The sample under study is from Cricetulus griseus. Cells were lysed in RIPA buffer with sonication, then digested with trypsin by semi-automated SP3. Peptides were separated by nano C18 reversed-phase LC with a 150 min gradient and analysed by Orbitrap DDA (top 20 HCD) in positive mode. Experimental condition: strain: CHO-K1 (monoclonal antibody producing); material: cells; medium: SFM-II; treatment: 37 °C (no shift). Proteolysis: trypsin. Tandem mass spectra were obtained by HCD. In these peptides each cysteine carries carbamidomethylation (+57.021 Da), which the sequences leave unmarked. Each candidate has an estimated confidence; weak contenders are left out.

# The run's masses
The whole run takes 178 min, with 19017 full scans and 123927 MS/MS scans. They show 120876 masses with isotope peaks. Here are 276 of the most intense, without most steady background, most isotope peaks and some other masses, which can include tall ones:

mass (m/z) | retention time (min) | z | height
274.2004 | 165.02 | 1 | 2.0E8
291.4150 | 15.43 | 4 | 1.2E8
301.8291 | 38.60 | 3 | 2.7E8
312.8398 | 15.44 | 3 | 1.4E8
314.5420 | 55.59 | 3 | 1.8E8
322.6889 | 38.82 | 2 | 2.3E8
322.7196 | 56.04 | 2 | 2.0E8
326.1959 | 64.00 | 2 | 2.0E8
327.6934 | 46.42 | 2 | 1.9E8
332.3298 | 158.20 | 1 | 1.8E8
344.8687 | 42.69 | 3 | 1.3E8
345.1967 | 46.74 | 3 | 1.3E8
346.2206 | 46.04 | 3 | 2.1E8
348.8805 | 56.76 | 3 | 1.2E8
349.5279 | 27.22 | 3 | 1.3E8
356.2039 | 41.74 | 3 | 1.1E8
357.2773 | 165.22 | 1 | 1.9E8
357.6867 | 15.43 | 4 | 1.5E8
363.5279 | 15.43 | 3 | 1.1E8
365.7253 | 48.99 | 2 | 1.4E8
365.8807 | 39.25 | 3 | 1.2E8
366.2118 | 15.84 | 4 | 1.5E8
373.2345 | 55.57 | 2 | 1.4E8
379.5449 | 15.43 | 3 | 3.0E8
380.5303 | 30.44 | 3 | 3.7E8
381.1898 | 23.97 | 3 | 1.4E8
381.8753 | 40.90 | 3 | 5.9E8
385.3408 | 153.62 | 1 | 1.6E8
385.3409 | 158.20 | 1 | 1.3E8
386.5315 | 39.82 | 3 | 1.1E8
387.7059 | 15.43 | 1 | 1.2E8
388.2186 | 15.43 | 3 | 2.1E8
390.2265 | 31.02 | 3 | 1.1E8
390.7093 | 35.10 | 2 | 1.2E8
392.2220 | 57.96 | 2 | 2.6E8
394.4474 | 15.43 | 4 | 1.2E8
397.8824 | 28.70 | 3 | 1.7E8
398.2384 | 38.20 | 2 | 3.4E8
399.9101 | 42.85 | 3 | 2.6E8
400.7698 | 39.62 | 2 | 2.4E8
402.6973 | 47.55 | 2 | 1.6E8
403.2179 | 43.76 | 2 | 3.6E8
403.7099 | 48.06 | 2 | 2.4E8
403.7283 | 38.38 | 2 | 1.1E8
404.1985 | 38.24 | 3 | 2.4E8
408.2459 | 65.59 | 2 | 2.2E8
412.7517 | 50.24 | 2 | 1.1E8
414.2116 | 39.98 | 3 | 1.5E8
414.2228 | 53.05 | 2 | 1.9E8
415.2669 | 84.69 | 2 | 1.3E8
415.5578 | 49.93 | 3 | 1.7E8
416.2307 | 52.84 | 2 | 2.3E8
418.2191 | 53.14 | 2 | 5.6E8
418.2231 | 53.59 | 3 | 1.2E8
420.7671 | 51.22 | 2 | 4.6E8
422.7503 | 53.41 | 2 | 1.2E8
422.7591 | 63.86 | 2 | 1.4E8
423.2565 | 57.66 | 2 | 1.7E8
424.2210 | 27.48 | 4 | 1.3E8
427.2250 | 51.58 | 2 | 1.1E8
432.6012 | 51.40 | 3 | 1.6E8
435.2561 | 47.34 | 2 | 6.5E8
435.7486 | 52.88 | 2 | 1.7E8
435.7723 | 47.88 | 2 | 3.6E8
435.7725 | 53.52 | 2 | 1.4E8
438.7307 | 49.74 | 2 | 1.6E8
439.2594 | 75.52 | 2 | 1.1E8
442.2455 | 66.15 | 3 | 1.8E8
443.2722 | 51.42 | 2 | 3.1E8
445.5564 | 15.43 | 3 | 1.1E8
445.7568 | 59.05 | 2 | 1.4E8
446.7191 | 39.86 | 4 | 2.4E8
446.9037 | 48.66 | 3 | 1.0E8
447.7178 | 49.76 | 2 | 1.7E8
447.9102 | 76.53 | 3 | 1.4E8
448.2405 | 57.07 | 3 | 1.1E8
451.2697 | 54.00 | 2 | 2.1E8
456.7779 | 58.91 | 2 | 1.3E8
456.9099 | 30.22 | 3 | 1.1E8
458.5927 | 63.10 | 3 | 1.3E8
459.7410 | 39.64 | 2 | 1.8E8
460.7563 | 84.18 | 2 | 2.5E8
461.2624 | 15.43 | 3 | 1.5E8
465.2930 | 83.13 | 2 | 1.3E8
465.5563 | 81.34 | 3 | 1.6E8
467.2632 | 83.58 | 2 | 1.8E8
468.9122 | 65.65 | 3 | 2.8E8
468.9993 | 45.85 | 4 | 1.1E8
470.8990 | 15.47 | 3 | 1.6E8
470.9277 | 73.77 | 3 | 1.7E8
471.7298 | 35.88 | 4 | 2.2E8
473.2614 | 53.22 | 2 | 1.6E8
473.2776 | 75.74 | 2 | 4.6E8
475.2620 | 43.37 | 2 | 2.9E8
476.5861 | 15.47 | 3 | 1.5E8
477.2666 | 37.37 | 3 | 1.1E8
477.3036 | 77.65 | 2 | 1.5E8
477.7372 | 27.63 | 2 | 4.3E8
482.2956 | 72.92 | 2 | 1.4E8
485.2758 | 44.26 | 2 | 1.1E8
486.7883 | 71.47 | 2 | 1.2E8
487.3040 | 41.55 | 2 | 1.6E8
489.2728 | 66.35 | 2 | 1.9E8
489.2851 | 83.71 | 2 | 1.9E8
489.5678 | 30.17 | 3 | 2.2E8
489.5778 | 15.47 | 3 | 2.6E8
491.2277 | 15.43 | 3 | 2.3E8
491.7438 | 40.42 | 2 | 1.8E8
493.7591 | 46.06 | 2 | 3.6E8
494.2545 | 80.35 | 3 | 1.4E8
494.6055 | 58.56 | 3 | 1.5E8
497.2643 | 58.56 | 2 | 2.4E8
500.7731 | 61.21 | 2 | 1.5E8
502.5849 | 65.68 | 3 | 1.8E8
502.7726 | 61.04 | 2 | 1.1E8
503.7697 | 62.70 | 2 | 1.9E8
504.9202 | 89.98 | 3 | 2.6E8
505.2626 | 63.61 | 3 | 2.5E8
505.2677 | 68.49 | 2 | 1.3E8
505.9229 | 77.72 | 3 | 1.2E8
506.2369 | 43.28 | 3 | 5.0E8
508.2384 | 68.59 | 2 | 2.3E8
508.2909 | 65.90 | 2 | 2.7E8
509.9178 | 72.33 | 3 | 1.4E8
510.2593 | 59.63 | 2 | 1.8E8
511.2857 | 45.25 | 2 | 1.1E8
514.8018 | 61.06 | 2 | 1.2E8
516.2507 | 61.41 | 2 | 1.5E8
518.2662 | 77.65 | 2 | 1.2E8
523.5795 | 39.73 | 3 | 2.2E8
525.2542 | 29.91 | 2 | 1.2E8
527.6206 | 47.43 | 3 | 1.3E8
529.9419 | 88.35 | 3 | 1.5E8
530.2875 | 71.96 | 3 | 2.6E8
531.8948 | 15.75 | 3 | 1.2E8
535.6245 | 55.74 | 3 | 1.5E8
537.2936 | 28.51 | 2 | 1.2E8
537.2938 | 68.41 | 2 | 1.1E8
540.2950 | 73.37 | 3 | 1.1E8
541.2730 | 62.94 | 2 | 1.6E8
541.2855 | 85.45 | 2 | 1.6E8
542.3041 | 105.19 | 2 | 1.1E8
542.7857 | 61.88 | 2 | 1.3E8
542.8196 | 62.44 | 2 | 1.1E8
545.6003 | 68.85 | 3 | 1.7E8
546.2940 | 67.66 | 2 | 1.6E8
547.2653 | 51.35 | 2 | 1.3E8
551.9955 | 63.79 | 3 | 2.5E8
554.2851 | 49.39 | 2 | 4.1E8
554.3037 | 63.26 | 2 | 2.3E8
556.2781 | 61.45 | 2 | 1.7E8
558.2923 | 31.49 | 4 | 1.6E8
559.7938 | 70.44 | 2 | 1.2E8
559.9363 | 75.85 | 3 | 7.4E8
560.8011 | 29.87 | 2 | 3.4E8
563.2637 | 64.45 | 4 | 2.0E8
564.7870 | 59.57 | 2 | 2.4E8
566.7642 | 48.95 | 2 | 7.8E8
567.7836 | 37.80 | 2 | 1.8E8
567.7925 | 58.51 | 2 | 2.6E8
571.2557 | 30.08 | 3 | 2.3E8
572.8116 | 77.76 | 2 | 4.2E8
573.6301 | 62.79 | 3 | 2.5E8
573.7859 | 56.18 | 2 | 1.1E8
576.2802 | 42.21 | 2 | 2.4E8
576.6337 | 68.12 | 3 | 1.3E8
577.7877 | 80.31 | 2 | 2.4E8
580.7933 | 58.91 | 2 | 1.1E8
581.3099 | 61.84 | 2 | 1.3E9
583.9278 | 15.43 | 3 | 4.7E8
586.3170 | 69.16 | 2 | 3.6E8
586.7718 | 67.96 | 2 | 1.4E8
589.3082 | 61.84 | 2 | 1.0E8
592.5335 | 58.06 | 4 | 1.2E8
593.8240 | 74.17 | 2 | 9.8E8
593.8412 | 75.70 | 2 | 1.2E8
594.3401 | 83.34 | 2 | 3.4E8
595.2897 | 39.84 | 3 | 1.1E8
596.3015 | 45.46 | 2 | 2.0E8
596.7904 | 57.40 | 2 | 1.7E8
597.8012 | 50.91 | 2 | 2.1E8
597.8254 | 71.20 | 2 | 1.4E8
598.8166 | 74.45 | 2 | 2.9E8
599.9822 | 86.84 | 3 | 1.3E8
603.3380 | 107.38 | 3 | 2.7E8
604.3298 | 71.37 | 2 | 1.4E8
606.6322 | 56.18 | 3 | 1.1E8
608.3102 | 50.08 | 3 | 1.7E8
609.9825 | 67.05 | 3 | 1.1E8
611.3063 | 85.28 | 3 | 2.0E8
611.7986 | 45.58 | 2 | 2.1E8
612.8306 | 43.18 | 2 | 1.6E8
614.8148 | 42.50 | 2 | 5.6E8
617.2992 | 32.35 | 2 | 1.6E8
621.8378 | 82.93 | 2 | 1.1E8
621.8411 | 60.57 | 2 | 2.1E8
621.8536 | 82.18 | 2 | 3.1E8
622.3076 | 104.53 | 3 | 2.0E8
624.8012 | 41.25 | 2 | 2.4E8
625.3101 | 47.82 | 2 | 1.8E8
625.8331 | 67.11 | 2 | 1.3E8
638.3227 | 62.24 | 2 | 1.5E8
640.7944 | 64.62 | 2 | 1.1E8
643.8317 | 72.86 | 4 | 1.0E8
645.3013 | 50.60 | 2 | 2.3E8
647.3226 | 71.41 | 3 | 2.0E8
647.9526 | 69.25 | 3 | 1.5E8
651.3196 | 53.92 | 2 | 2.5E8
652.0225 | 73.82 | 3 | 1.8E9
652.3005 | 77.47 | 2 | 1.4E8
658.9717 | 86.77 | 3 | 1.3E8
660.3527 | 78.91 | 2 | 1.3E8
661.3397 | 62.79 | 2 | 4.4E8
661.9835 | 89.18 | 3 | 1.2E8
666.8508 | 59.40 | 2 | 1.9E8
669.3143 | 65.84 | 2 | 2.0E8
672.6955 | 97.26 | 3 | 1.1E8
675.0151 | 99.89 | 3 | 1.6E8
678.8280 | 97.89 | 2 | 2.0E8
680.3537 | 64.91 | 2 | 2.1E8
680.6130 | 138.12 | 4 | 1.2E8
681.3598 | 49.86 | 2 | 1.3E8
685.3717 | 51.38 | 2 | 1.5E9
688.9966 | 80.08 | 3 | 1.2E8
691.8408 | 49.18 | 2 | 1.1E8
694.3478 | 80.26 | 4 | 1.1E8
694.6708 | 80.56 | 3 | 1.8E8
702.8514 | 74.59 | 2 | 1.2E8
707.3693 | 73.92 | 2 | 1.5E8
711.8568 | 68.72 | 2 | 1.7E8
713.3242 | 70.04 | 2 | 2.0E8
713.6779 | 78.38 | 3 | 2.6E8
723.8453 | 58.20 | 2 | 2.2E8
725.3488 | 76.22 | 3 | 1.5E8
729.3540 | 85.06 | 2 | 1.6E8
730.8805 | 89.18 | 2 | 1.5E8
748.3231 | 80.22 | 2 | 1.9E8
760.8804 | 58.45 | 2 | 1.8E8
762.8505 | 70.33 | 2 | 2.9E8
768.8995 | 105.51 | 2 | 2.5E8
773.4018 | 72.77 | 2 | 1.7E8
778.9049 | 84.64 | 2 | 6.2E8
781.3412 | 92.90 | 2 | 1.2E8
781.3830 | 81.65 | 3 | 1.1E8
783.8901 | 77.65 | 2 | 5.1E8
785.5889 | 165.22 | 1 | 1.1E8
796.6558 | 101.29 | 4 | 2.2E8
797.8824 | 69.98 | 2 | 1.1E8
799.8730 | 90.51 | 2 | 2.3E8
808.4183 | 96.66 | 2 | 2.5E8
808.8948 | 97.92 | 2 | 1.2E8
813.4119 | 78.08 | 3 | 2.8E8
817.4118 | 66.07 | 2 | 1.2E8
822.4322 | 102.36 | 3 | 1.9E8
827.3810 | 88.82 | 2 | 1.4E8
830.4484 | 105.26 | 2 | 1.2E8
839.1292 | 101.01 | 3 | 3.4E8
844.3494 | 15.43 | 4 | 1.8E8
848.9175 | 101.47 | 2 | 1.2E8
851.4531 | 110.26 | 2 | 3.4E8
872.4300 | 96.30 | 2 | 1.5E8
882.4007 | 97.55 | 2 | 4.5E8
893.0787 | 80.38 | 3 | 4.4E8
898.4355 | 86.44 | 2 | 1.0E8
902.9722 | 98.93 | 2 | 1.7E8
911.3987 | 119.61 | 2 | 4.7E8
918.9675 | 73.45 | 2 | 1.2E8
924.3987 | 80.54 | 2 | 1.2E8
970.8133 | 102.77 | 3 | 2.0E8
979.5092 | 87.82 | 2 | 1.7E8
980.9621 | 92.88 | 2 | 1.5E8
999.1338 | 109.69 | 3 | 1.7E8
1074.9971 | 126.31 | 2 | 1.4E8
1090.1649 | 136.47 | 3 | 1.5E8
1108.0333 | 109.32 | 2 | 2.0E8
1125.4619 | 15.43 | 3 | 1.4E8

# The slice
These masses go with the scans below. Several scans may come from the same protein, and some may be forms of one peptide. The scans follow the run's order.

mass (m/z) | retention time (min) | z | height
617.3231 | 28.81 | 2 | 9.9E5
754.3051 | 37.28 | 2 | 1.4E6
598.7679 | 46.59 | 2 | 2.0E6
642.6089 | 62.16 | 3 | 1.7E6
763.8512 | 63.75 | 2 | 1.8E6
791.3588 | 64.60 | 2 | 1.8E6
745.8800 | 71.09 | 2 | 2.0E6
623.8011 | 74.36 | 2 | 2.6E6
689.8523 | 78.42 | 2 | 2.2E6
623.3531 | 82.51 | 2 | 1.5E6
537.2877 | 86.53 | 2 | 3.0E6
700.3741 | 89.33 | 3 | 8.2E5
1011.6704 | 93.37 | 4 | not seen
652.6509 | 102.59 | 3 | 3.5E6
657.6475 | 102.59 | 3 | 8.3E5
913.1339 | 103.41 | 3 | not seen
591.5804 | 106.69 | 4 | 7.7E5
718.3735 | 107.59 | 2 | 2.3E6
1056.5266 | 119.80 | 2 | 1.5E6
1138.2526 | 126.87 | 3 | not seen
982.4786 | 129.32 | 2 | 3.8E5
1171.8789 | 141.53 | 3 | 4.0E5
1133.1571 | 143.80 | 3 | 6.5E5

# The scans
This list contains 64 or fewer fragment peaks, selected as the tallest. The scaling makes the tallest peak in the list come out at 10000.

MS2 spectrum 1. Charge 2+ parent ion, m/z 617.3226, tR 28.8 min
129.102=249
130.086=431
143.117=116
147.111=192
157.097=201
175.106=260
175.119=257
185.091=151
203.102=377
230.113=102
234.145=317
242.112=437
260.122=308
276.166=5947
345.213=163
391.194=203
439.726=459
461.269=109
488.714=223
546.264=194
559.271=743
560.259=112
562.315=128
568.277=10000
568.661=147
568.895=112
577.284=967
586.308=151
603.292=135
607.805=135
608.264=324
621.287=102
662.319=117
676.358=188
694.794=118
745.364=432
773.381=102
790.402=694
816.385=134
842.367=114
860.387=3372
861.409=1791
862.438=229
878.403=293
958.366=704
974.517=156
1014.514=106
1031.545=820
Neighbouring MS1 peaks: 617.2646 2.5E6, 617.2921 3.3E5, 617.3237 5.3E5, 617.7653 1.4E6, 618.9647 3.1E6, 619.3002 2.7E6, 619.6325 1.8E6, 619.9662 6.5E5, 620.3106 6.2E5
Ion assignments:
mz,ion
129.102,y1-H2O+
130.086,y1-NH3+
147.111,y1+
175.106,a2+
185.091,b2-H2O+
203.102,b2+
234.145,y2+
242.112,b3-H2O+
260.122,b3+
461.269,y4+
562.315,y5+
676.358,y6+
773.381,b8+
790.402,y7+
974.517,y9+
1014.514,y10-NH3+
1031.545,y10+
Leading candidate: TTGLANNTQVSK (confidence 0.90)
Protein: E3 ubiquitin-protein ligase UHRF (H671_5g15174, A0A061I1Z0)

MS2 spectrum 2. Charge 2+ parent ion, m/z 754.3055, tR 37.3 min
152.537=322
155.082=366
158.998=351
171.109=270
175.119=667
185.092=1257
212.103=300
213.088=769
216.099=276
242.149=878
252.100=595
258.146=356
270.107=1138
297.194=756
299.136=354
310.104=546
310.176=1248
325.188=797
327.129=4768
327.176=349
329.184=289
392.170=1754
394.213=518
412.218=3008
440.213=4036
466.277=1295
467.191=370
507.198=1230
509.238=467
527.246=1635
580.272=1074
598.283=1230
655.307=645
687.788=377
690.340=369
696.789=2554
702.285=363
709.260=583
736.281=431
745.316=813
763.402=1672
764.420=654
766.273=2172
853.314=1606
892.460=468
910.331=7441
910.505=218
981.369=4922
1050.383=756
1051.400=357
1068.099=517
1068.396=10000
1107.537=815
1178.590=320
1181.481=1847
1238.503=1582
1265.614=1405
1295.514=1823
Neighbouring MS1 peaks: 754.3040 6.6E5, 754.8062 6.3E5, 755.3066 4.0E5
Ion assignments:
mz,ion
155.082,internal PG
175.119,y1+
185.092,a2+
212.103,internal PGG
213.088,b2+
216.099,internal SAG
252.100,b3-H2O+
258.146,internal GLS
270.107,b3+
299.136,a4+
325.188,internal PGGL
327.129,b4+
329.184,internal GLSA
392.170,y3+
412.218,a5+
440.213,b5+
507.198,y4+
509.238,b6-H2O+
527.246,b6+
580.272,b7-H2O+
598.283,b7+
655.307,b8+
687.788,y15-H2O++
696.789,y15++
709.260,y6+
766.273,y7+
853.314,y8+
910.331,y9+
981.369,y10+
1050.383,y11-H2O+
1068.396,y11+
1181.481,y12+
1238.503,y13+
1295.514,y14+
Leading candidate: DPGGLSAGSGSDDGCR (confidence 0.99)
Protein: Structural maintenance of chromosomes flexible hinge domain-containing protein 1 (Smchd1, A0A9J7F898)

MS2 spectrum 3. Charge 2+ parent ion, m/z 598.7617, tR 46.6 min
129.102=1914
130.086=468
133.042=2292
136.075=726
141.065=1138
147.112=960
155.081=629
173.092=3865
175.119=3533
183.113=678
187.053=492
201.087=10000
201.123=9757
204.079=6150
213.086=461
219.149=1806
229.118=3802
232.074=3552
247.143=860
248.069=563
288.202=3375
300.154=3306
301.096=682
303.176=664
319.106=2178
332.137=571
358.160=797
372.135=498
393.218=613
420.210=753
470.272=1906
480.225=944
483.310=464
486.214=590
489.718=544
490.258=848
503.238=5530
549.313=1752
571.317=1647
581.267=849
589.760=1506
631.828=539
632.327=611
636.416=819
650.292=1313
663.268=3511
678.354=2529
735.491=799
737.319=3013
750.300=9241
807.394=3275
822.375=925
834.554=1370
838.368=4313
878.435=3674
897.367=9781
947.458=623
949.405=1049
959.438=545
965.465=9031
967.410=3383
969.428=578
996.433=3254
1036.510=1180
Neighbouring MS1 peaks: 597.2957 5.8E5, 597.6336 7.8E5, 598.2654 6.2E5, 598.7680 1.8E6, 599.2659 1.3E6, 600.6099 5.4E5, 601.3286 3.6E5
Ion assignments:
mz,ion
133.042,C(cam) immonium
173.092,a2+
175.119,y1+
201.087,b2+
300.154,b3+
332.137,y5++
486.214,y4-NH3+
489.718,y8-H2O++
503.238,y4+
589.760,parent-H2O++
663.268,y5+
750.300,y6+
897.367,y7+
996.433,y8+
Leading candidate: AEVFSCPACR (confidence 0.99)
Protein: E3 ubiquitin-protein ligase UHRF (H671_5g15174, A0A061I1Z0)
Another precursor seems to contribute: CASAEEFVQR, 2+, precursor 598.77. Ions: b2+ 232.074, y2+ 303.176, b3+ 319.106, y4+ 549.313, y5+ 678.354, y6+ 807.394, y7+ 878.435, y8+ 965.465

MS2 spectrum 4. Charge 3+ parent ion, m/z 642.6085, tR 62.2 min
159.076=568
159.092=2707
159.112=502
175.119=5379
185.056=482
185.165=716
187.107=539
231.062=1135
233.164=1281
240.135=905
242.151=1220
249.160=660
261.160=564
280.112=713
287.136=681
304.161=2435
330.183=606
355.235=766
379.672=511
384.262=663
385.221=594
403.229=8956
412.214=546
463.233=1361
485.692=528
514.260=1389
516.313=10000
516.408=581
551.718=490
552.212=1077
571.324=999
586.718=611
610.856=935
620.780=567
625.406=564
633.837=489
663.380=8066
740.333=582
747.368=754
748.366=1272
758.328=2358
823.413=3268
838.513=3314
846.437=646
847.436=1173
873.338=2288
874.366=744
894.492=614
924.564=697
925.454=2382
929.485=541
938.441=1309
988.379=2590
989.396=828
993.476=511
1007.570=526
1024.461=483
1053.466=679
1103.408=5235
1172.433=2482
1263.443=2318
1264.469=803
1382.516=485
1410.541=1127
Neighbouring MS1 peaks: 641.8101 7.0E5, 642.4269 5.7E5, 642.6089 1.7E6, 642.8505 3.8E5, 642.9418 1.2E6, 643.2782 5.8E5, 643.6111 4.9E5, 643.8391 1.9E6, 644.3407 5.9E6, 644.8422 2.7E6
Ion assignments:
mz,ion
175.119,y1+
231.062,internal DD
233.164,internal FI-CO
261.160,internal FI
287.136,y2-NH3+
304.161,y2+
379.672,b6++
385.221,b3+
403.229,y3+
412.214,y6++
485.692,b8-H2O++
514.260,b4+
516.313,y4+
552.212,b9++
663.380,y5+
740.333,b6-H2O+
758.328,b6+
823.413,y6+
938.441,y7+
988.379,b8+
1053.466,y8+
1103.408,b9+
1263.443,b10+
Leading candidate: LRDEEDDDDCFIVER (confidence 0.99)
Protein: Structural maintenance of chromosomes flexible hinge domain-containing protein 1 (Smchd1, A0A9J7F898)

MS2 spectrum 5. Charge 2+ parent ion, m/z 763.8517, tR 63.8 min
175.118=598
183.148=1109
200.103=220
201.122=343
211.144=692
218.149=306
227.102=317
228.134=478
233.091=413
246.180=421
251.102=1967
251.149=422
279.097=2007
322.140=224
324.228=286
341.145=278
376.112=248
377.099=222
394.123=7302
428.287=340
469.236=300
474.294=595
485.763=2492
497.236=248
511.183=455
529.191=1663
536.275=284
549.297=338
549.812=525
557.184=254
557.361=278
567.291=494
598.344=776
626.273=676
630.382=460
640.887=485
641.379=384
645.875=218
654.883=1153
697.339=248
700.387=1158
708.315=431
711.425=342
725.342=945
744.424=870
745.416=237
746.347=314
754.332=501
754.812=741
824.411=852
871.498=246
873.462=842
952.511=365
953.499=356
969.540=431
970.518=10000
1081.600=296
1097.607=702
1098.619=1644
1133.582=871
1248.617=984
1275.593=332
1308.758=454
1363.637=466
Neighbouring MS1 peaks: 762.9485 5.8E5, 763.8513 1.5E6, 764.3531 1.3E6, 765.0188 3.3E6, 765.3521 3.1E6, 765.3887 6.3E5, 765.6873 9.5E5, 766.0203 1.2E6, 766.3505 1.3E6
Ion assignments:
mz,ion
227.102,internal PE
246.180,y2+
251.102,a2+
279.097,b2+
341.145,internal PEN
376.112,b3-H2O+
394.123,b3+
474.294,y4+
485.763,y9++
497.236,internal PENGV
529.191,a4+
557.184,b4+
567.291,y10++
626.273,internal PENGVE
630.382,y6+
744.424,y7+
873.462,y8+
952.511,y9-H2O+
953.499,y9-NH3+
970.518,y9+
1133.582,y10+
1248.617,y11+
1363.637,y12+
Leading candidate: YDDYPENGVEVVK (confidence 0.99)
Protein: E3 ubiquitin-protein ligase UHRF (H671_5g15174, A0A061I1Z0)

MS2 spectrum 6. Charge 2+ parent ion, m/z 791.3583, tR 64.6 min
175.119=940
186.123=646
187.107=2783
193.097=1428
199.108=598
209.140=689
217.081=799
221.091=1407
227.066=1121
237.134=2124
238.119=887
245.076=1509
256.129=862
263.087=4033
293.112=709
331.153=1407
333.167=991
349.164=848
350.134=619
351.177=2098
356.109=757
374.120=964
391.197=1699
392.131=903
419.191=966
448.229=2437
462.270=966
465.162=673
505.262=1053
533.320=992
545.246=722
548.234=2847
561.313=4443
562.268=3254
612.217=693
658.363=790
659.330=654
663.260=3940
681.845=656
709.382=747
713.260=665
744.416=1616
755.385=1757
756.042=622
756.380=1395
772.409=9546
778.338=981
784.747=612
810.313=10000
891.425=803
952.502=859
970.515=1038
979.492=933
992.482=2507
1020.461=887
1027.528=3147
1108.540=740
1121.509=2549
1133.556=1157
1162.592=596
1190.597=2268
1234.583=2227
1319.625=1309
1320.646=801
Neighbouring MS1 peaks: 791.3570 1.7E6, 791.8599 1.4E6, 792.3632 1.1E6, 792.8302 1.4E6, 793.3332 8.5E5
Ion assignments:
mz,ion
193.097,internal GY-CO
199.108,internal PT
209.140,internal HV-CO
221.091,internal GY
237.134,internal HV
238.119,internal PTG-H2O
245.076,y2-H2O+
256.129,internal PTG
263.087,y2+
293.112,internal YE
331.153,b3-H2O+
349.164,b3+
350.134,internal GYE
351.177,internal HVN
374.120,y3-H2O+
392.131,y3+
419.191,internal PTGY
448.229,b4+
465.162,internal GYED
505.262,b10-H2O++
545.246,b5-NH3+
548.234,internal PTGYE
562.268,b5+
612.217,y5+
658.363,internal PHVNPL
659.330,b6+
663.260,internal PTGYED
713.260,y6+
744.416,a7+
755.385,b7-NH3+
772.409,b7+
810.313,y7+
952.502,b9-H2O+
970.515,b9+
1020.461,y9+
1027.528,b10+
1162.592,a11+
1190.597,b11+
1319.625,b12+
Leading candidate: NPHVNPLPTGYEDE (confidence 0.99)
Protein: Cytochrome c oxidase subunit (A0A3L7HME4)

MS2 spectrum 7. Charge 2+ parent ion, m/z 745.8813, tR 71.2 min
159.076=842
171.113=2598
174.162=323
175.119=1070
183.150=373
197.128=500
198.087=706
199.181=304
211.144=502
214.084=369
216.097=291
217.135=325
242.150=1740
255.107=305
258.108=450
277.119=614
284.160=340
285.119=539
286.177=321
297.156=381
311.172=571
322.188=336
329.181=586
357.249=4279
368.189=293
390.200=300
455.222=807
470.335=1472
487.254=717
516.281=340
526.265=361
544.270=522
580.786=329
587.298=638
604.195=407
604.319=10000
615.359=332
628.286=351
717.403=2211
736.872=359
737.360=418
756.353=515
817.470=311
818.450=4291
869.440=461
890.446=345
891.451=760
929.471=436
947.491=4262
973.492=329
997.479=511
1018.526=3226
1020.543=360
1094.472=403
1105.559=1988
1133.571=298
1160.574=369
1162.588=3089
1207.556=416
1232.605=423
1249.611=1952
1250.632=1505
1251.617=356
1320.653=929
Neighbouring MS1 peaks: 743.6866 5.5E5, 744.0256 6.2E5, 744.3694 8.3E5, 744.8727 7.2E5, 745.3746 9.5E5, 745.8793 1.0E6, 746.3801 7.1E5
Ion assignments:
mz,ion
159.076,internal AS
171.113,b2+
175.119,y1+
183.150,internal LP-CO
198.087,internal ASG-H2O
211.144,internal LP
216.097,internal ASG
242.150,b3+
311.172,b4-H2O+
322.188,y2+
329.181,b4+
368.189,b5-H2O+
455.222,b6-H2O+
526.265,b7-H2O+
544.270,b7+
587.298,y5-NH3+
604.319,y5+
717.403,y6+
736.872,parent-H2O++
756.353,b9-H2O+
818.450,y7+
869.440,b10-H2O+
947.491,y8+
1018.526,y9+
1105.559,y10+
1162.588,y11+
1249.611,y12+
1320.653,y13+
Leading candidate: GLASGSAETLPANFR (confidence 0.99)
Protein: Liprin-alpha-1 isoform X1 (Ppfia1, A0A9J7JI98)

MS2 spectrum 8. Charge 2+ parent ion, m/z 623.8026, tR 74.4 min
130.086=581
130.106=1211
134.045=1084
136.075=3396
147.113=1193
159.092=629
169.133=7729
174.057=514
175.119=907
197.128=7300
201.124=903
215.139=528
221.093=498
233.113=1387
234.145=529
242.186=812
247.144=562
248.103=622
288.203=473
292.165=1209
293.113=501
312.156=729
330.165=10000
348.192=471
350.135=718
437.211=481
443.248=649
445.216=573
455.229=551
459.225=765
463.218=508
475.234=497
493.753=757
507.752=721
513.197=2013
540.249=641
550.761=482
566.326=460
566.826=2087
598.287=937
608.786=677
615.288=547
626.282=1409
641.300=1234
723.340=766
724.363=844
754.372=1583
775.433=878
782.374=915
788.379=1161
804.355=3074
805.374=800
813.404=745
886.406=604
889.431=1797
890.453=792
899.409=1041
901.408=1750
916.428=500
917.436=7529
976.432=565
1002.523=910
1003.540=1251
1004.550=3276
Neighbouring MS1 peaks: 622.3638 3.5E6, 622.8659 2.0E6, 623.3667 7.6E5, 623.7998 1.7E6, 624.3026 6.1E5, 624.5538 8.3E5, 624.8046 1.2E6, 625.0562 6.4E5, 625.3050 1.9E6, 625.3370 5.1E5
Ion assignments:
mz,ion
134.045,y1+
136.075,Y immonium
233.113,y2+
292.165,b2+
312.156,y3-H2O+
330.165,y3+
350.135,internal GYE
443.248,y4+
455.229,b3+
459.225,b7++
463.218,internal GYEI
507.752,b8++
513.197,internal YGYE
615.288,parent-NH3++
804.355,b6+
917.436,b7+
Leading candidate: YKYGYEIPVD (confidence 0.99)
Protein: Proteasome subunit alpha type (H671_5g14943, A0A061I019)

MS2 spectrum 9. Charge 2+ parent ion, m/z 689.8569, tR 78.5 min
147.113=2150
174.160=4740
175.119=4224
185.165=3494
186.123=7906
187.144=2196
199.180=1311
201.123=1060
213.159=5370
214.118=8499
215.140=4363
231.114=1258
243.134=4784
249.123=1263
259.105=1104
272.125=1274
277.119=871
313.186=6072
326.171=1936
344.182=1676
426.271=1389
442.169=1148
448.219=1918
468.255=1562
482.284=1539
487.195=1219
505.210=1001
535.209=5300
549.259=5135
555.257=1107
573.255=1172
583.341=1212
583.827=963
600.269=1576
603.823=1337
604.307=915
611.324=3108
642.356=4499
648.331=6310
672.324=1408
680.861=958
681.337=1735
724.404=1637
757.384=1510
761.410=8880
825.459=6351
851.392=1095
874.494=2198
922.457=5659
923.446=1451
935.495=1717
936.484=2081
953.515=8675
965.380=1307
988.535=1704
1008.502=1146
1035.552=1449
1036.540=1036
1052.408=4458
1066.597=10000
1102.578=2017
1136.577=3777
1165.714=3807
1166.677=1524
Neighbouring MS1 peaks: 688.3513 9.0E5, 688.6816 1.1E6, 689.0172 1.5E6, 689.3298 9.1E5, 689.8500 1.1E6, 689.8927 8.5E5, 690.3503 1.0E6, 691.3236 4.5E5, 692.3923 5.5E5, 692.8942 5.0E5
Ion assignments:
mz,ion
175.119,y1+
249.123,a2+
259.105,b2-H2O+
277.119,b2+
448.219,y4+
487.195,b4-H2O+
505.210,b4+
549.259,y5+
600.269,b5-H2O+
648.331,y6+
681.337,parent-NH3++
761.410,y7+
874.494,y8+
988.535,y9+
1102.578,y10+
Leading candidate: EFNNLLVTGTDR (confidence 0.90)
Protein: Liprin-alpha-1 isoform X1 (Ppfia1, A0A9J7JI98)
Another precursor seems to contribute: NVVLQTLEGHLR, 2+, precursor 689.89. Ions: b2+ 214.118, b3+ 313.186, b4+ 426.271, y4+ 482.284, y5+ 611.324, y6+ 724.404, y7+ 825.459, y8+ 953.515, y9+ 1066.597

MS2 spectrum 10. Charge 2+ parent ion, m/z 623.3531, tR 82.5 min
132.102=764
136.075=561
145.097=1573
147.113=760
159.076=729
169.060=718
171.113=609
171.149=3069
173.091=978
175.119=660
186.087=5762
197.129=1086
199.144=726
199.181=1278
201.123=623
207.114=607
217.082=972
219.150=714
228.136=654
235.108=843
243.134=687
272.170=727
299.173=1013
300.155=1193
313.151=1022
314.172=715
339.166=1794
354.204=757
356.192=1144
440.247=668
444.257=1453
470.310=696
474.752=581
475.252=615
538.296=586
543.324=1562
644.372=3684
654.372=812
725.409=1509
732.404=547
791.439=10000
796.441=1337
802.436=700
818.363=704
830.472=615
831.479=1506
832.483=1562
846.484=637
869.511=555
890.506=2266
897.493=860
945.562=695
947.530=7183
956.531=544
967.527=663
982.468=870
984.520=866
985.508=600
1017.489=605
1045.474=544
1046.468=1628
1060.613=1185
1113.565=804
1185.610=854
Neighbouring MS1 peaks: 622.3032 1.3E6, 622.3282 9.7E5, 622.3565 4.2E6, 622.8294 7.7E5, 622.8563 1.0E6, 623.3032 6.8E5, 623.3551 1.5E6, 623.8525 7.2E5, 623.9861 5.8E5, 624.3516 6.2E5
Ion assignments:
mz,ion
145.097,internal TA-CO
169.060,b2-NH3+
171.113,internal LG
173.091,internal TA
175.119,y1+
186.087,b2+
201.123,internal TV
228.136,internal NL
272.170,y2+
299.173,b3+
314.172,y6-NH3++
339.166,b4-NH3+
356.192,b4+
444.257,y4+
543.324,y5+
644.372,y6+
791.439,y7+
802.436,b8+
890.506,y8+
947.530,y9+
1060.613,y10+
Leading candidate: ANLGVFTVTAPR (confidence 0.90)
Protein: Structural maintenance of chromosomes flexible hinge domain-containing protein 1 (Smchd1, A0A9J7F898)

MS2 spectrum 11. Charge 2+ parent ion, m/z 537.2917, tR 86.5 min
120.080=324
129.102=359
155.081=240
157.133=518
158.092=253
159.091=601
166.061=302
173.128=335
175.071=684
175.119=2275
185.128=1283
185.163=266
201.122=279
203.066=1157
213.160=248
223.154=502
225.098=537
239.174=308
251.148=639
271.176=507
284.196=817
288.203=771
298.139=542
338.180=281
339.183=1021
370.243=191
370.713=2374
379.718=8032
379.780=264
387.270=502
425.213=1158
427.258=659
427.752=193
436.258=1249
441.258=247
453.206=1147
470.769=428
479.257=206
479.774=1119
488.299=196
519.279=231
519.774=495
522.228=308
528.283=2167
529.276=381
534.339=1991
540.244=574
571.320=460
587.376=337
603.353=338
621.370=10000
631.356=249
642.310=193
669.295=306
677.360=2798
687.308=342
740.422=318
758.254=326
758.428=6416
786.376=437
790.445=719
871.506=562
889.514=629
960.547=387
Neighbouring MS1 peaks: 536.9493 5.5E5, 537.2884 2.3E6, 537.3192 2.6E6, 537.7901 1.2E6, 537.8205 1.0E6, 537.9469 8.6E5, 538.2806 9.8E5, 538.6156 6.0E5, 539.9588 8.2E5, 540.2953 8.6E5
Ion assignments:
mz,ion
158.092,y1-NH3+
175.071,a2+
175.119,y1+
203.066,b2+
271.176,y2-NH3+
288.203,y2+
370.243,y3-NH3+
387.270,y3+
427.258,y7-H2O++
427.752,y7-NH3++
436.258,y7++
470.769,y8-H2O++
479.774,y8++
528.283,parent-H2O++
669.295,b6-H2O+
687.308,b6+
786.376,b7+
871.506,y7+
Leading candidate: DSEELLVLR (confidence 0.95)
Protein: Uncharacterized protein (I79_023442, G3IHY2)

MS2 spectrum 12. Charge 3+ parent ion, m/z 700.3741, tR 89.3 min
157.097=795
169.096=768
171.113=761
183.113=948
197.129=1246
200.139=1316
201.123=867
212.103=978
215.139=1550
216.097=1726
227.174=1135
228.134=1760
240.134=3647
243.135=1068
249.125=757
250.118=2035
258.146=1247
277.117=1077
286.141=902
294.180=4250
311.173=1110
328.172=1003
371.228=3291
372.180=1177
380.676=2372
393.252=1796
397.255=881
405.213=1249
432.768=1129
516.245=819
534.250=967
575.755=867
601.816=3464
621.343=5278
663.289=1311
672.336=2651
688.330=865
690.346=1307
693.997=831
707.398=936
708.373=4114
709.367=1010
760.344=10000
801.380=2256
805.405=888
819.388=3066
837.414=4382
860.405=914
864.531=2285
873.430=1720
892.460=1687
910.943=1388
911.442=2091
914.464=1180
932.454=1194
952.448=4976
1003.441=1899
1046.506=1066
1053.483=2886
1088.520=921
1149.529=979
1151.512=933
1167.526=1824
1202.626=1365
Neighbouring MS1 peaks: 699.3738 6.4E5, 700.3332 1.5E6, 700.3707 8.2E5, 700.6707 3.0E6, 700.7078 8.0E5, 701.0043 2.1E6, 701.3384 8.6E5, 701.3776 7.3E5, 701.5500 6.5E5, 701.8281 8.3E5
Ion assignments:
mz,ion
200.139,a2+
228.134,b2+
258.146,y2-H2O+
380.676,y7++
432.768,b8++
663.289,y6+
760.344,y7+
864.531,b8+
873.430,y8+
1088.520,y10+
Leading candidate: NIKPLLNAFSQLPGSENEK (confidence 0.90)
Protein: THO complex subunit 1 (Thoc1, A0A8C2MAW4)
Another precursor seems to contribute: EKFEGVELNTDESPMVFK, 3+, precursor 700.33. Ions: y2+ 294.180, y3+ 393.252, b3+ 405.213, y5+ 621.343, b6+ 690.346, y6+ 708.373, b7+ 819.388, y7+ 837.414, y8+ 952.448, y10+ 1167.526

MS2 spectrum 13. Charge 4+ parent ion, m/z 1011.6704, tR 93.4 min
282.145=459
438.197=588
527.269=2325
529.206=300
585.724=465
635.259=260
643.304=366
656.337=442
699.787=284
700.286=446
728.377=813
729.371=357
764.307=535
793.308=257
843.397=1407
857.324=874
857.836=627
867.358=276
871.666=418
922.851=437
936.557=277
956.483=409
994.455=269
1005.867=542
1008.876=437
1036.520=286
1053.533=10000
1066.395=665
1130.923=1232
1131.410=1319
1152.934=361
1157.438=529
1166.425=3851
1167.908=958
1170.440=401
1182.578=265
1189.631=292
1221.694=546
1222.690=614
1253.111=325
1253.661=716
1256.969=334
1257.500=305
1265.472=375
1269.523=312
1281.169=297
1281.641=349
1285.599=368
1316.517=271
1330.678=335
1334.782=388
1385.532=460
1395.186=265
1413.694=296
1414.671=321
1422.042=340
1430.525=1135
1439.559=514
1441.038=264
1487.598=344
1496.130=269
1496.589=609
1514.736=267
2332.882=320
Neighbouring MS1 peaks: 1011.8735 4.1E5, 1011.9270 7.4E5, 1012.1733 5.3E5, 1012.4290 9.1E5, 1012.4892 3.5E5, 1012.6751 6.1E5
Ion assignments:
mz,ion
527.269,y8++
585.724,b10++
635.259,b11++
699.787,b12++
700.286,b12++ isotope
728.377,y5+
764.307,b13++
843.397,y6+
857.324,b15++
867.358,b7+
922.851,b16++
956.483,y7+
1008.876,b18++
1036.520,y8-NH3+
1053.533,y8+
1066.395,b19++
1130.923,b20++
1157.438,b21-H2O++
1166.425,b21++
1170.440,b10+
1253.661,y10+
1256.969,b23-NH3++
1265.472,b23++
1269.523,b11+
1413.694,y11+
1430.525,b26-H2O++
1439.559,b26++
1487.598,b27-NH3++
1514.736,y12+
Leading candidate: HAEDREEGMDVEEGEMGDDEAPTTCSIPIDYNLYR (confidence 0.99)
Protein: THO complex subunit 1 (Thoc1, A0A8C2MAW4)

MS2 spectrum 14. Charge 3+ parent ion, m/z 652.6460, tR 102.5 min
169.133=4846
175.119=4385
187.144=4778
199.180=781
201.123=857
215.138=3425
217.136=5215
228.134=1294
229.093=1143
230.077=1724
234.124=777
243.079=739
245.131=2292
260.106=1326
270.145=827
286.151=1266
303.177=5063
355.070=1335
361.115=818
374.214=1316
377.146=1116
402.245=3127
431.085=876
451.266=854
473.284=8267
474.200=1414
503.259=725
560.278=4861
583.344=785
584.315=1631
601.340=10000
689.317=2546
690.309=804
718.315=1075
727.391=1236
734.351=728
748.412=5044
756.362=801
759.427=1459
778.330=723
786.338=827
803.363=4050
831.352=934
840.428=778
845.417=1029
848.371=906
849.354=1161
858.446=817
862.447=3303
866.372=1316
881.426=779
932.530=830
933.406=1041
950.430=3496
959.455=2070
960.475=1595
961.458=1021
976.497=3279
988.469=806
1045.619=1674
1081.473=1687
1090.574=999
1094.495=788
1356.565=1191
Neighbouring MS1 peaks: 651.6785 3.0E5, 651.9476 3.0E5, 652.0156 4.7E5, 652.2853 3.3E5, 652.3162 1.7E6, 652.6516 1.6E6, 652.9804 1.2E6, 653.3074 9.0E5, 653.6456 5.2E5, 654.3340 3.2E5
Ion assignments:
mz,ion
175.119,y1+
217.136,a2+
228.134,internal LN
229.093,internal NN
230.077,internal ND
245.131,b2+
286.151,y2-NH3+
303.177,y2+
361.115,internal MND
377.146,internal NDF
402.245,y3+
473.284,y4+
474.200,b4+
584.315,y5-NH3+
601.340,y5+
748.412,y6+
845.417,y7-NH3+
862.447,y7+
866.372,b8+
976.497,y8+
Leading candidate: LMNDFSSALNNFQAVQR as its M+1 isotope (confidence 0.40); else LMNDFSSALN(deam)NFQAVQR (confidence 0.10); else anything else (confidence 0.50)
The extra dalton could be deamidation or an isotope peak.
Protein: Syntaxin-12 (Stx12, G3H204), if the peptide is right

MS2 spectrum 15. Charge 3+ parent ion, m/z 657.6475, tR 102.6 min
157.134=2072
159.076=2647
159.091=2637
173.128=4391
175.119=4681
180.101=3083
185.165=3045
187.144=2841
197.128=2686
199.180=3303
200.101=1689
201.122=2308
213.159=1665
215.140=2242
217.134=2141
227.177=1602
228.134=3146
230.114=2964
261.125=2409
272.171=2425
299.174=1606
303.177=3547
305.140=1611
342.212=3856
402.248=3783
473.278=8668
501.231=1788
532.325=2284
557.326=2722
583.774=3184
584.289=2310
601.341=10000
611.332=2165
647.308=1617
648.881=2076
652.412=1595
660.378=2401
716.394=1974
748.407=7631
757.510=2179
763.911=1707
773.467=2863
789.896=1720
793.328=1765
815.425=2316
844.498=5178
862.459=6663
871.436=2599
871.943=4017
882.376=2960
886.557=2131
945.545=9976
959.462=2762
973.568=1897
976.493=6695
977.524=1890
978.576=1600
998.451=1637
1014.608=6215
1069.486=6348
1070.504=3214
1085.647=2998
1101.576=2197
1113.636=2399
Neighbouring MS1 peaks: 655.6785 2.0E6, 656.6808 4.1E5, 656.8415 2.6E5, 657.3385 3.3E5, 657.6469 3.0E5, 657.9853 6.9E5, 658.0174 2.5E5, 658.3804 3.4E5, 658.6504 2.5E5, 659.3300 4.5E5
Ion assignments:
mz,ion
175.119,y1+
197.128,b2-CH4SO+
261.125,b2+
299.174,internal ALN
303.177,y2+
402.248,y3+
473.278,y4+
601.341,y5+
748.407,y6+
789.896,y14-H2O++
793.328,b7-H2O+
862.459,y7+
882.376,b8+
959.462,y8-NH3+
976.493,y8+
Leading candidate: LM(ox)NDFSSALNNFQAVQR (confidence 0.99)
Protein: Syntaxin-12 (Stx12, G3H204)

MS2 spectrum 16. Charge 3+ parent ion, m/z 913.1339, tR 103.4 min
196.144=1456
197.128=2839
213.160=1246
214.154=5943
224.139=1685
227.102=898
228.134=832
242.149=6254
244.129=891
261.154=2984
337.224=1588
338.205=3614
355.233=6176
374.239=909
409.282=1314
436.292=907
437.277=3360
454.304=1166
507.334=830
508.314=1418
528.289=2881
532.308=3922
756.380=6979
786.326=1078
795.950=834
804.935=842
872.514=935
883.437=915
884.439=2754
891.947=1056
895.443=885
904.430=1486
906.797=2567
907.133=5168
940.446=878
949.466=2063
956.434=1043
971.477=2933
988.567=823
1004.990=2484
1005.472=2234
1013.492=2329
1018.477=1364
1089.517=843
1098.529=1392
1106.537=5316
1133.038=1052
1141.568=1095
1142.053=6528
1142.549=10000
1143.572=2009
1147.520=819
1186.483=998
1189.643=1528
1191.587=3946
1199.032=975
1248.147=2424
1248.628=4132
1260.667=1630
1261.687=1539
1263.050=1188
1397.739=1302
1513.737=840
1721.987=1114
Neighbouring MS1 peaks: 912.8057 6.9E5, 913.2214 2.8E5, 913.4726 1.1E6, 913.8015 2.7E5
Ion assignments:
mz,ion
213.160,internal LV
214.154,a2+
224.139,b2-H2O+
228.134,internal NL
242.149,b2+
244.129,y2-NH3+
261.154,y2+
337.224,b3-H2O+
338.205,b3-NH3+
355.233,b3+
374.239,y3+
436.292,b4-H2O+
437.277,b4-NH3+
454.304,b4+
507.334,b5-H2O+
508.314,b5-NH3+
532.308,y5+
872.514,y8+
883.437,y17-NH3++
891.947,y17++
906.797,parent-H2O+++
907.133,parent-NH3+++
949.466,y18++
1004.990,y19-NH3++
1013.492,y19++
1106.537,y20++
1133.038,y21-H2O++
1142.053,y21++
1142.549,y21++ isotope
1189.643,y11+
1191.587,y22++
1260.667,y12+
1397.739,y13+
Leading candidate: QLLVAWQDQEGAHATTDNLISALNK as its M+1 isotope (confidence 0.99)
Protein: THO complex subunit 1 (Thoc1, A0A8C2MAW4)

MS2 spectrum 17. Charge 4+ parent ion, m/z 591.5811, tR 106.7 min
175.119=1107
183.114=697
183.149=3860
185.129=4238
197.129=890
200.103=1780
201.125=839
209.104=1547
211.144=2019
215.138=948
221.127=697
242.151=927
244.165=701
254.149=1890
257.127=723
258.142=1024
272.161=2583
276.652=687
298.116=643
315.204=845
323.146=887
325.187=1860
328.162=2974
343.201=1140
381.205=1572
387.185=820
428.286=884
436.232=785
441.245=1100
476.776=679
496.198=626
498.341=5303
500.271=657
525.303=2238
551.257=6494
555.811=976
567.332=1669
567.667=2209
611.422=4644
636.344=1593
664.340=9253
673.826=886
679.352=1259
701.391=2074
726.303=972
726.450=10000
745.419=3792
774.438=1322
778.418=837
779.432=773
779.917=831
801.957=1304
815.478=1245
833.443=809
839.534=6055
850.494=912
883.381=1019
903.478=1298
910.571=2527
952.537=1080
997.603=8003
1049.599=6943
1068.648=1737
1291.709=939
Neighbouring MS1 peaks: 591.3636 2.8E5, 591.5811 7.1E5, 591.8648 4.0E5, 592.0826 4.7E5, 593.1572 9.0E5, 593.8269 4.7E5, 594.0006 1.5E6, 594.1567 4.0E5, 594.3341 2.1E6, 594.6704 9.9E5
Ion assignments:
mz,ion
209.104,b2+
258.142,y2-H2O+
323.146,b3+
328.162,internal AQQ
381.205,b7++
436.232,b4+
441.245,internal IAQQ
476.776,y8++
525.303,y9++
551.257,b5+
567.332,y15+++
567.667,y15+++ isotope
636.344,a6+
664.340,b6+
701.391,y12-NH3++
745.419,y13++
801.957,y14++
815.478,y7+
850.494,y15++
952.537,y8+
1049.599,y9+
Leading candidate: AHNIDIPIAQQIPHIEALLEK (confidence 0.99)
Protein: Structural maintenance of chromosomes flexible hinge domain-containing protein 1 (Smchd1, A0A9J7F898)

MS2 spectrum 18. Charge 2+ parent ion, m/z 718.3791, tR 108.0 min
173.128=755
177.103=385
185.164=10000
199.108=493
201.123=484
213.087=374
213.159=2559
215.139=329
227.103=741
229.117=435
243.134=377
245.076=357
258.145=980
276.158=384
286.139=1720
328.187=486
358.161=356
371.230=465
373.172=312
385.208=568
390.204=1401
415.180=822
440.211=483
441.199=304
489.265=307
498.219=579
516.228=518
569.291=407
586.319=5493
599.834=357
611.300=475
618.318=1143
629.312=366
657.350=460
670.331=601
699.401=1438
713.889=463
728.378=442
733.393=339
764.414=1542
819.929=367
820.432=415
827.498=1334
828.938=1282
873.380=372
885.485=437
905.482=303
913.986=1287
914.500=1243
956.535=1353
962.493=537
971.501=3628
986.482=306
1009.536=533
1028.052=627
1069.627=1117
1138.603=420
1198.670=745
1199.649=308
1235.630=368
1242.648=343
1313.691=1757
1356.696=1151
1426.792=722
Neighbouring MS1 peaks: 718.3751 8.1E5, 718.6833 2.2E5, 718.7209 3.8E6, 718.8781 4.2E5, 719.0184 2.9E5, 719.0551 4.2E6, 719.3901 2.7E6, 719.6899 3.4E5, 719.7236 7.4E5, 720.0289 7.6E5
Ion assignments:
mz,ion
173.128,a2+
201.123,b2+
618.318,y10++
733.393,y6+
1009.536,y8+
1235.630,y10+
Leading candidate: SLPEYLENMVIK (confidence 0.25); else anything else (confidence 0.75)
Protein: THO complex subunit 1 (Thoc1, A0A8C2MAW4), if the peptide is right
Another precursor seems to contribute: VIDGLETLDELEKLPVNEK, 3+, precursor 718.72. Ions: b2+ 213.159, b3+ 328.187, b4+ 385.208, y4+ 489.265, y5+ 586.319, y6+ 699.401, b7+ 728.378, y7+ 827.498, y8+ 956.535, y9+ 1069.627, y10+ 1198.670, y11+ 1313.691

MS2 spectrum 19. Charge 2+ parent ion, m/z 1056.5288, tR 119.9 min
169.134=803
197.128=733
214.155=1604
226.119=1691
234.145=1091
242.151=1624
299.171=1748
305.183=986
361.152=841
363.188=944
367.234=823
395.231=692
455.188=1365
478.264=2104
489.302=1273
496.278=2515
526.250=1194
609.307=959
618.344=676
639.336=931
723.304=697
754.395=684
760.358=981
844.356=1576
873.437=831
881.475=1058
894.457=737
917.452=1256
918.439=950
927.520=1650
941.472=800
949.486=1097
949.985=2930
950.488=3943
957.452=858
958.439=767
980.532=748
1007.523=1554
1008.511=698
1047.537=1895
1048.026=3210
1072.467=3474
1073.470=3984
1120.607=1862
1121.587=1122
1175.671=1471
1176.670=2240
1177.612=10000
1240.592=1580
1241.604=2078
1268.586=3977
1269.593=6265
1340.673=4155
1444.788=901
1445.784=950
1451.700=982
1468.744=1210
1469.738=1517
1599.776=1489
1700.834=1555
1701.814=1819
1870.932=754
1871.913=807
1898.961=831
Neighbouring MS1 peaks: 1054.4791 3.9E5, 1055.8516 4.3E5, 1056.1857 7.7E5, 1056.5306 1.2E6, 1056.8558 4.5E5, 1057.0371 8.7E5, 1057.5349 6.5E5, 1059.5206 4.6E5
Ion assignments:
mz,ion
214.155,a2+
234.145,y2+
242.151,b2+
299.171,b3+
305.183,y3+
361.152,internal TMQ
395.231,b4-NH3+
489.302,y5+
496.278,b5-NH3+
618.344,y6+
754.395,b7-H2O+
917.452,b8-H2O+
918.439,b8-NH3+
1047.537,parent-H2O++
1048.026,parent-NH3++
1177.612,y11+
1340.673,y12+
1451.700,y13-NH3+
1468.744,y13+
1469.738,y13+ isotope
1599.776,y14+
1700.834,y15+
1870.932,y17+
Leading candidate: QLGLTMQYPEGYLEALASK (confidence 0.90)
Protein: E3 ubiquitin-protein ligase UHRF (H671_5g15174, A0A061I1Z0)
Another precursor seems to contribute: DRAEWADIDPVPQNDGPNPVVQIIYSEK, 3+, precursor 1055.85. Ions: y3+ 363.188, y4+ 526.250, y5+ 639.336, b7+ 844.356, b9+ 1072.467, y10+ 1175.671, b11+ 1268.586

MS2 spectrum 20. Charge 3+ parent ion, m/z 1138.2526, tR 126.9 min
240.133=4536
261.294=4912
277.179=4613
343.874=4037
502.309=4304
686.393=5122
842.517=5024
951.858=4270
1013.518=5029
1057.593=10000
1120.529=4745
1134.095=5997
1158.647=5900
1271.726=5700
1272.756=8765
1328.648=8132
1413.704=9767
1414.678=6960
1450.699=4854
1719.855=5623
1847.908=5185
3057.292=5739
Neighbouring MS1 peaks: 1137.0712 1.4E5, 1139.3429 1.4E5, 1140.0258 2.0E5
Ion assignments:
mz,ion
686.393,b7+
842.517,y7+
1057.593,y10+
1158.647,y11+
1271.726,y12+
Leading candidate: FLGAPSLPVYTVDCSSSGTSILTGSAIQVQNIK as its M+2 isotope (confidence 0.60); else anything else (confidence 0.40)
Protein: Structural maintenance of chromosomes flexible hinge domain-containing protein 1 (Smchd1, A0A9J7F898), if the peptide is right

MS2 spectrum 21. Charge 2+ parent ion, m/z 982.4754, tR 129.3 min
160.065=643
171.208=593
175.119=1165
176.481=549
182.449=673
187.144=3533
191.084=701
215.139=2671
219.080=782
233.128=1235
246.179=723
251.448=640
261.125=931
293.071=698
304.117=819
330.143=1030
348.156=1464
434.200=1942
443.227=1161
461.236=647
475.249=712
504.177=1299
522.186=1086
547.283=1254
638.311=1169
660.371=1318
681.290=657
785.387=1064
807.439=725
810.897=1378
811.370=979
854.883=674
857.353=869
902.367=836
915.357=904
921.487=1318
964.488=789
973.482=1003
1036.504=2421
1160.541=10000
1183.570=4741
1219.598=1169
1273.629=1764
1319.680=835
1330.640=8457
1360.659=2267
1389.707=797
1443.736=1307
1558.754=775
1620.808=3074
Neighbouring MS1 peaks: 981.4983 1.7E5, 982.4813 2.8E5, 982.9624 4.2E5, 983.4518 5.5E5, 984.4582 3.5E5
Ion assignments:
mz,ion
187.144,a2+
215.139,b2+
246.179,y2+
330.143,internal PYS-H2O
348.156,internal PYS
461.236,internal PYSL
475.249,y4+
638.311,y5+
785.387,y6+
810.897,y13++
973.482,parent-H2O++
1160.541,y9+
1273.629,y10+
1360.659,y11+
1620.808,y13+
Leading candidate: TLEPYSLPFMFYNDVK (confidence 0.99)
Protein: Structural maintenance of chromosomes flexible hinge domain-containing protein 1 (Smchd1, A0A9J7F898)

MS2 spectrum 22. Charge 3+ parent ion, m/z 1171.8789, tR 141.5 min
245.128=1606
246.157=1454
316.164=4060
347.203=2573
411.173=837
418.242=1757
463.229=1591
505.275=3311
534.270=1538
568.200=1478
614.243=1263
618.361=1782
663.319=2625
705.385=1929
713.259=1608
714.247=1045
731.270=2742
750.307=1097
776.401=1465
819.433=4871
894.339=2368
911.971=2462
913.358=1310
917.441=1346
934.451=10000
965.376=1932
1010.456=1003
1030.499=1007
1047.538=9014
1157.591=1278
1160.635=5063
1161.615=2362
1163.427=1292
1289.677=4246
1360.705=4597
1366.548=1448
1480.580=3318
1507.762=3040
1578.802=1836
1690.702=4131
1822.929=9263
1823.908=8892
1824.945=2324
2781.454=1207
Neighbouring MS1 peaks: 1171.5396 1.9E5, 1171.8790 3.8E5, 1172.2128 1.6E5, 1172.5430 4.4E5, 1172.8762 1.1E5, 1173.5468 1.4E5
Ion assignments:
mz,ion
245.128,internal PF
246.157,y2+
316.164,internal PFA
347.203,y3+
418.242,y4+
505.275,y5+
534.270,internal PFAFA
568.200,b5+
618.361,y6+
705.385,y7+
713.259,b6-H2O+
731.270,b6+
819.433,y8+
894.339,b7+
911.971,y17++
917.441,y9-NH3+
934.451,y9+
965.376,b8+
1030.499,y10-NH3+
1047.538,y10+
1157.591,y22-H2O++
1160.635,y11+
1163.427,b10-H2O+
1289.677,y12+
1360.705,y13+
1366.548,b12+
1480.580,b13+
1507.762,y14+
1578.802,y15+
1690.702,b15+
1822.929,y17+
Leading candidate: SGMYEYYASEGQNPLPFAFAELIDNSLSATAR as its M+1 isotope (confidence 0.98)
Protein: Structural maintenance of chromosomes flexible hinge domain-containing protein 1 (Smchd1, A0A9J7F898)

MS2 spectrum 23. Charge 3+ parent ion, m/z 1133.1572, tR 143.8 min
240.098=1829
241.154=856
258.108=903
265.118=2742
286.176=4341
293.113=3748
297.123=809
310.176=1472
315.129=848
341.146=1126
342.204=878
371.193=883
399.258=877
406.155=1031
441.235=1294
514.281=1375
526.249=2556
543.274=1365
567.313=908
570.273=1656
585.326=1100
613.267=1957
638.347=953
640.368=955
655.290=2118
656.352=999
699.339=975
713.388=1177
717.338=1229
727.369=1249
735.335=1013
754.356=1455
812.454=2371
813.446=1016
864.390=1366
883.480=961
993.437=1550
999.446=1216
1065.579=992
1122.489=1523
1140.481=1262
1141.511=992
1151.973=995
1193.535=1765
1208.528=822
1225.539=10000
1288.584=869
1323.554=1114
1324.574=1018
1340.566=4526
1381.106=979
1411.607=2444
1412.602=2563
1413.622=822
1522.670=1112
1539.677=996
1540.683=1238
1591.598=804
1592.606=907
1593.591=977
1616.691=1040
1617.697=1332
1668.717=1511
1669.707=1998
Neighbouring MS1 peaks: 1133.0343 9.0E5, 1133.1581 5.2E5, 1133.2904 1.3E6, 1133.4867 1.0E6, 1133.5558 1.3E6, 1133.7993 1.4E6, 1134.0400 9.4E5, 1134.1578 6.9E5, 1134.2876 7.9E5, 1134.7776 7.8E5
Ion assignments:
mz,ion
240.098,internal EQ-H2O
258.108,internal EQ
265.118,a2+
293.113,b2+
310.176,y2+
315.129,internal QAD
341.146,internal PEN
371.193,internal IEQ
441.235,internal PTLE
526.249,y4+
570.273,internal PTLEE
613.267,y10++
655.290,y5+
717.338,b6-H2O+
735.335,b6+
754.356,y6+
864.390,b7+
993.437,b8+
999.446,y8+
1122.489,b9-H2O+
1140.481,b9+
1208.528,y10-NH3+
1225.539,y10+
1323.554,y11-NH3+
1340.566,y11+
1411.607,y12+
1412.602,y12+ isotope
1539.677,y13+
1540.683,y13+ isotope
1616.691,b13+
1617.697,b13+ isotope
1668.717,y14+
1669.707,y14+ isotope
Leading candidate: EYMPTLEEFFEEAIEQADPENMVESEYK (confidence 0.99)
Protein: THO complex subunit 1 (Thoc1, A0A8C2MAW4)

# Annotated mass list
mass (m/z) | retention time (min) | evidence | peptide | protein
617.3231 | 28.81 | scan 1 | TTGLANNTQVSK | E3 ubiquitin-protein ligase UHRF (A0A061I1Z0)
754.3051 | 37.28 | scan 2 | DPGGLSAGSGSDDGCR | Smchd1
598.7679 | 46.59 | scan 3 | AEVFSCPACR | E3 ubiquitin-protein ligase UHRF (A0A061I1Z0)
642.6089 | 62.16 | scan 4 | LRDEEDDDDCFIVER | Smchd1
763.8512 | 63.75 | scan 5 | YDDYPENGVEVVK | E3 ubiquitin-protein ligase UHRF (A0A061I1Z0)
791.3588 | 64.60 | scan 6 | NPHVNPLPTGYEDE | Cytochrome c oxidase subunit (A0A3L7HME4)
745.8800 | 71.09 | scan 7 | GLASGSAETLPANFR | Ppfia1
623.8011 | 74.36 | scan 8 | YKYGYEIPVD | Proteasome subunit alpha type (A0A061I019)
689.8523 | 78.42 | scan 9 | EFNNLLVTGTDR | Ppfia1
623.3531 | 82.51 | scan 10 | ANLGVFTVTAPR | Smchd1
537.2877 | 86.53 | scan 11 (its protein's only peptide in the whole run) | DSEELLVLR | Uncharacterized protein (G3IHY2) (rests on one peptide)
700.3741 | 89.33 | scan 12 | NIKPLLNAFSQLPGSENEK | Thoc1
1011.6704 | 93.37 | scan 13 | HAEDREEGMDVEEGEMGDDEAPTTCSIPIDYNLYR | Thoc1
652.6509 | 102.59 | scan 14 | LMNDFSSALNNFQAVQR as its M+1 isotope (only a guess) | Stx12, if the peptide is right
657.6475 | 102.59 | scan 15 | LM(ox)NDFSSALNNFQAVQR | Stx12
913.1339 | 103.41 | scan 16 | QLLVAWQDQEGAHATTDNLISALNK as its M+1 isotope | Thoc1
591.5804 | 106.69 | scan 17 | AHNIDIPIAQQIPHIEALLEK | Smchd1
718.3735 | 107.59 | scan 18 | SLPEYLENMVIK (only a guess) | Thoc1, if the peptide is right
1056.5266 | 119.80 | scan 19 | QLGLTMQYPEGYLEALASK | E3 ubiquitin-protein ligase UHRF (A0A061I1Z0)
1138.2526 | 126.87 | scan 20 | FLGAPSLPVYTVDCSSSGTSILTGSAIQVQNIK as its M+2 isotope (uncertain) | Smchd1, if the peptide is right
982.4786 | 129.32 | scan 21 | TLEPYSLPFMFYNDVK | Smchd1
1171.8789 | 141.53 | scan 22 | SGMYEYYASEGQNPLPFAFAELIDNSLSATAR as its M+1 isotope | Smchd1
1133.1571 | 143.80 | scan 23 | EYMPTLEEFFEEAIEQADPENMVESEYK | Thoc1

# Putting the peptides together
- Scans 1, 3, 5 and 19: 4 peptides of E3 ubiquitin-protein ligase UHRF (H671_5g15174, A0A061I1Z0). These scans cover residues 195-207, 640-658, 685-696 and 778-787 of its 1620 residues.
- Scans 2, 4, 10, 17, 21 and 22: 6 peptides of Structural maintenance of chromosomes flexible hinge domain-containing protein 1 (Smchd1, A0A9J7F898). These scans cover residues 8-23, 124-155, 446-460, 1322-1333, 1600-1615 and 1671-1691 of its 2003 residues. Scan 20 may belong here too.
- Scans 7 and 9: 2 peptides of Liprin-alpha-1 isoform X1 (Ppfia1, A0A9J7JI98). These scans cover residues 1133-1144 and 1171-1185 of its 1222 residues.
- Scans 12, 13, 16 and 23: 4 peptides of THO complex subunit 1 (Thoc1, A0A8C2MAW4). These scans cover residues 30-48, 203-237, 459-486 and 616-640 of its 658 residues. Scan 18 may belong here too.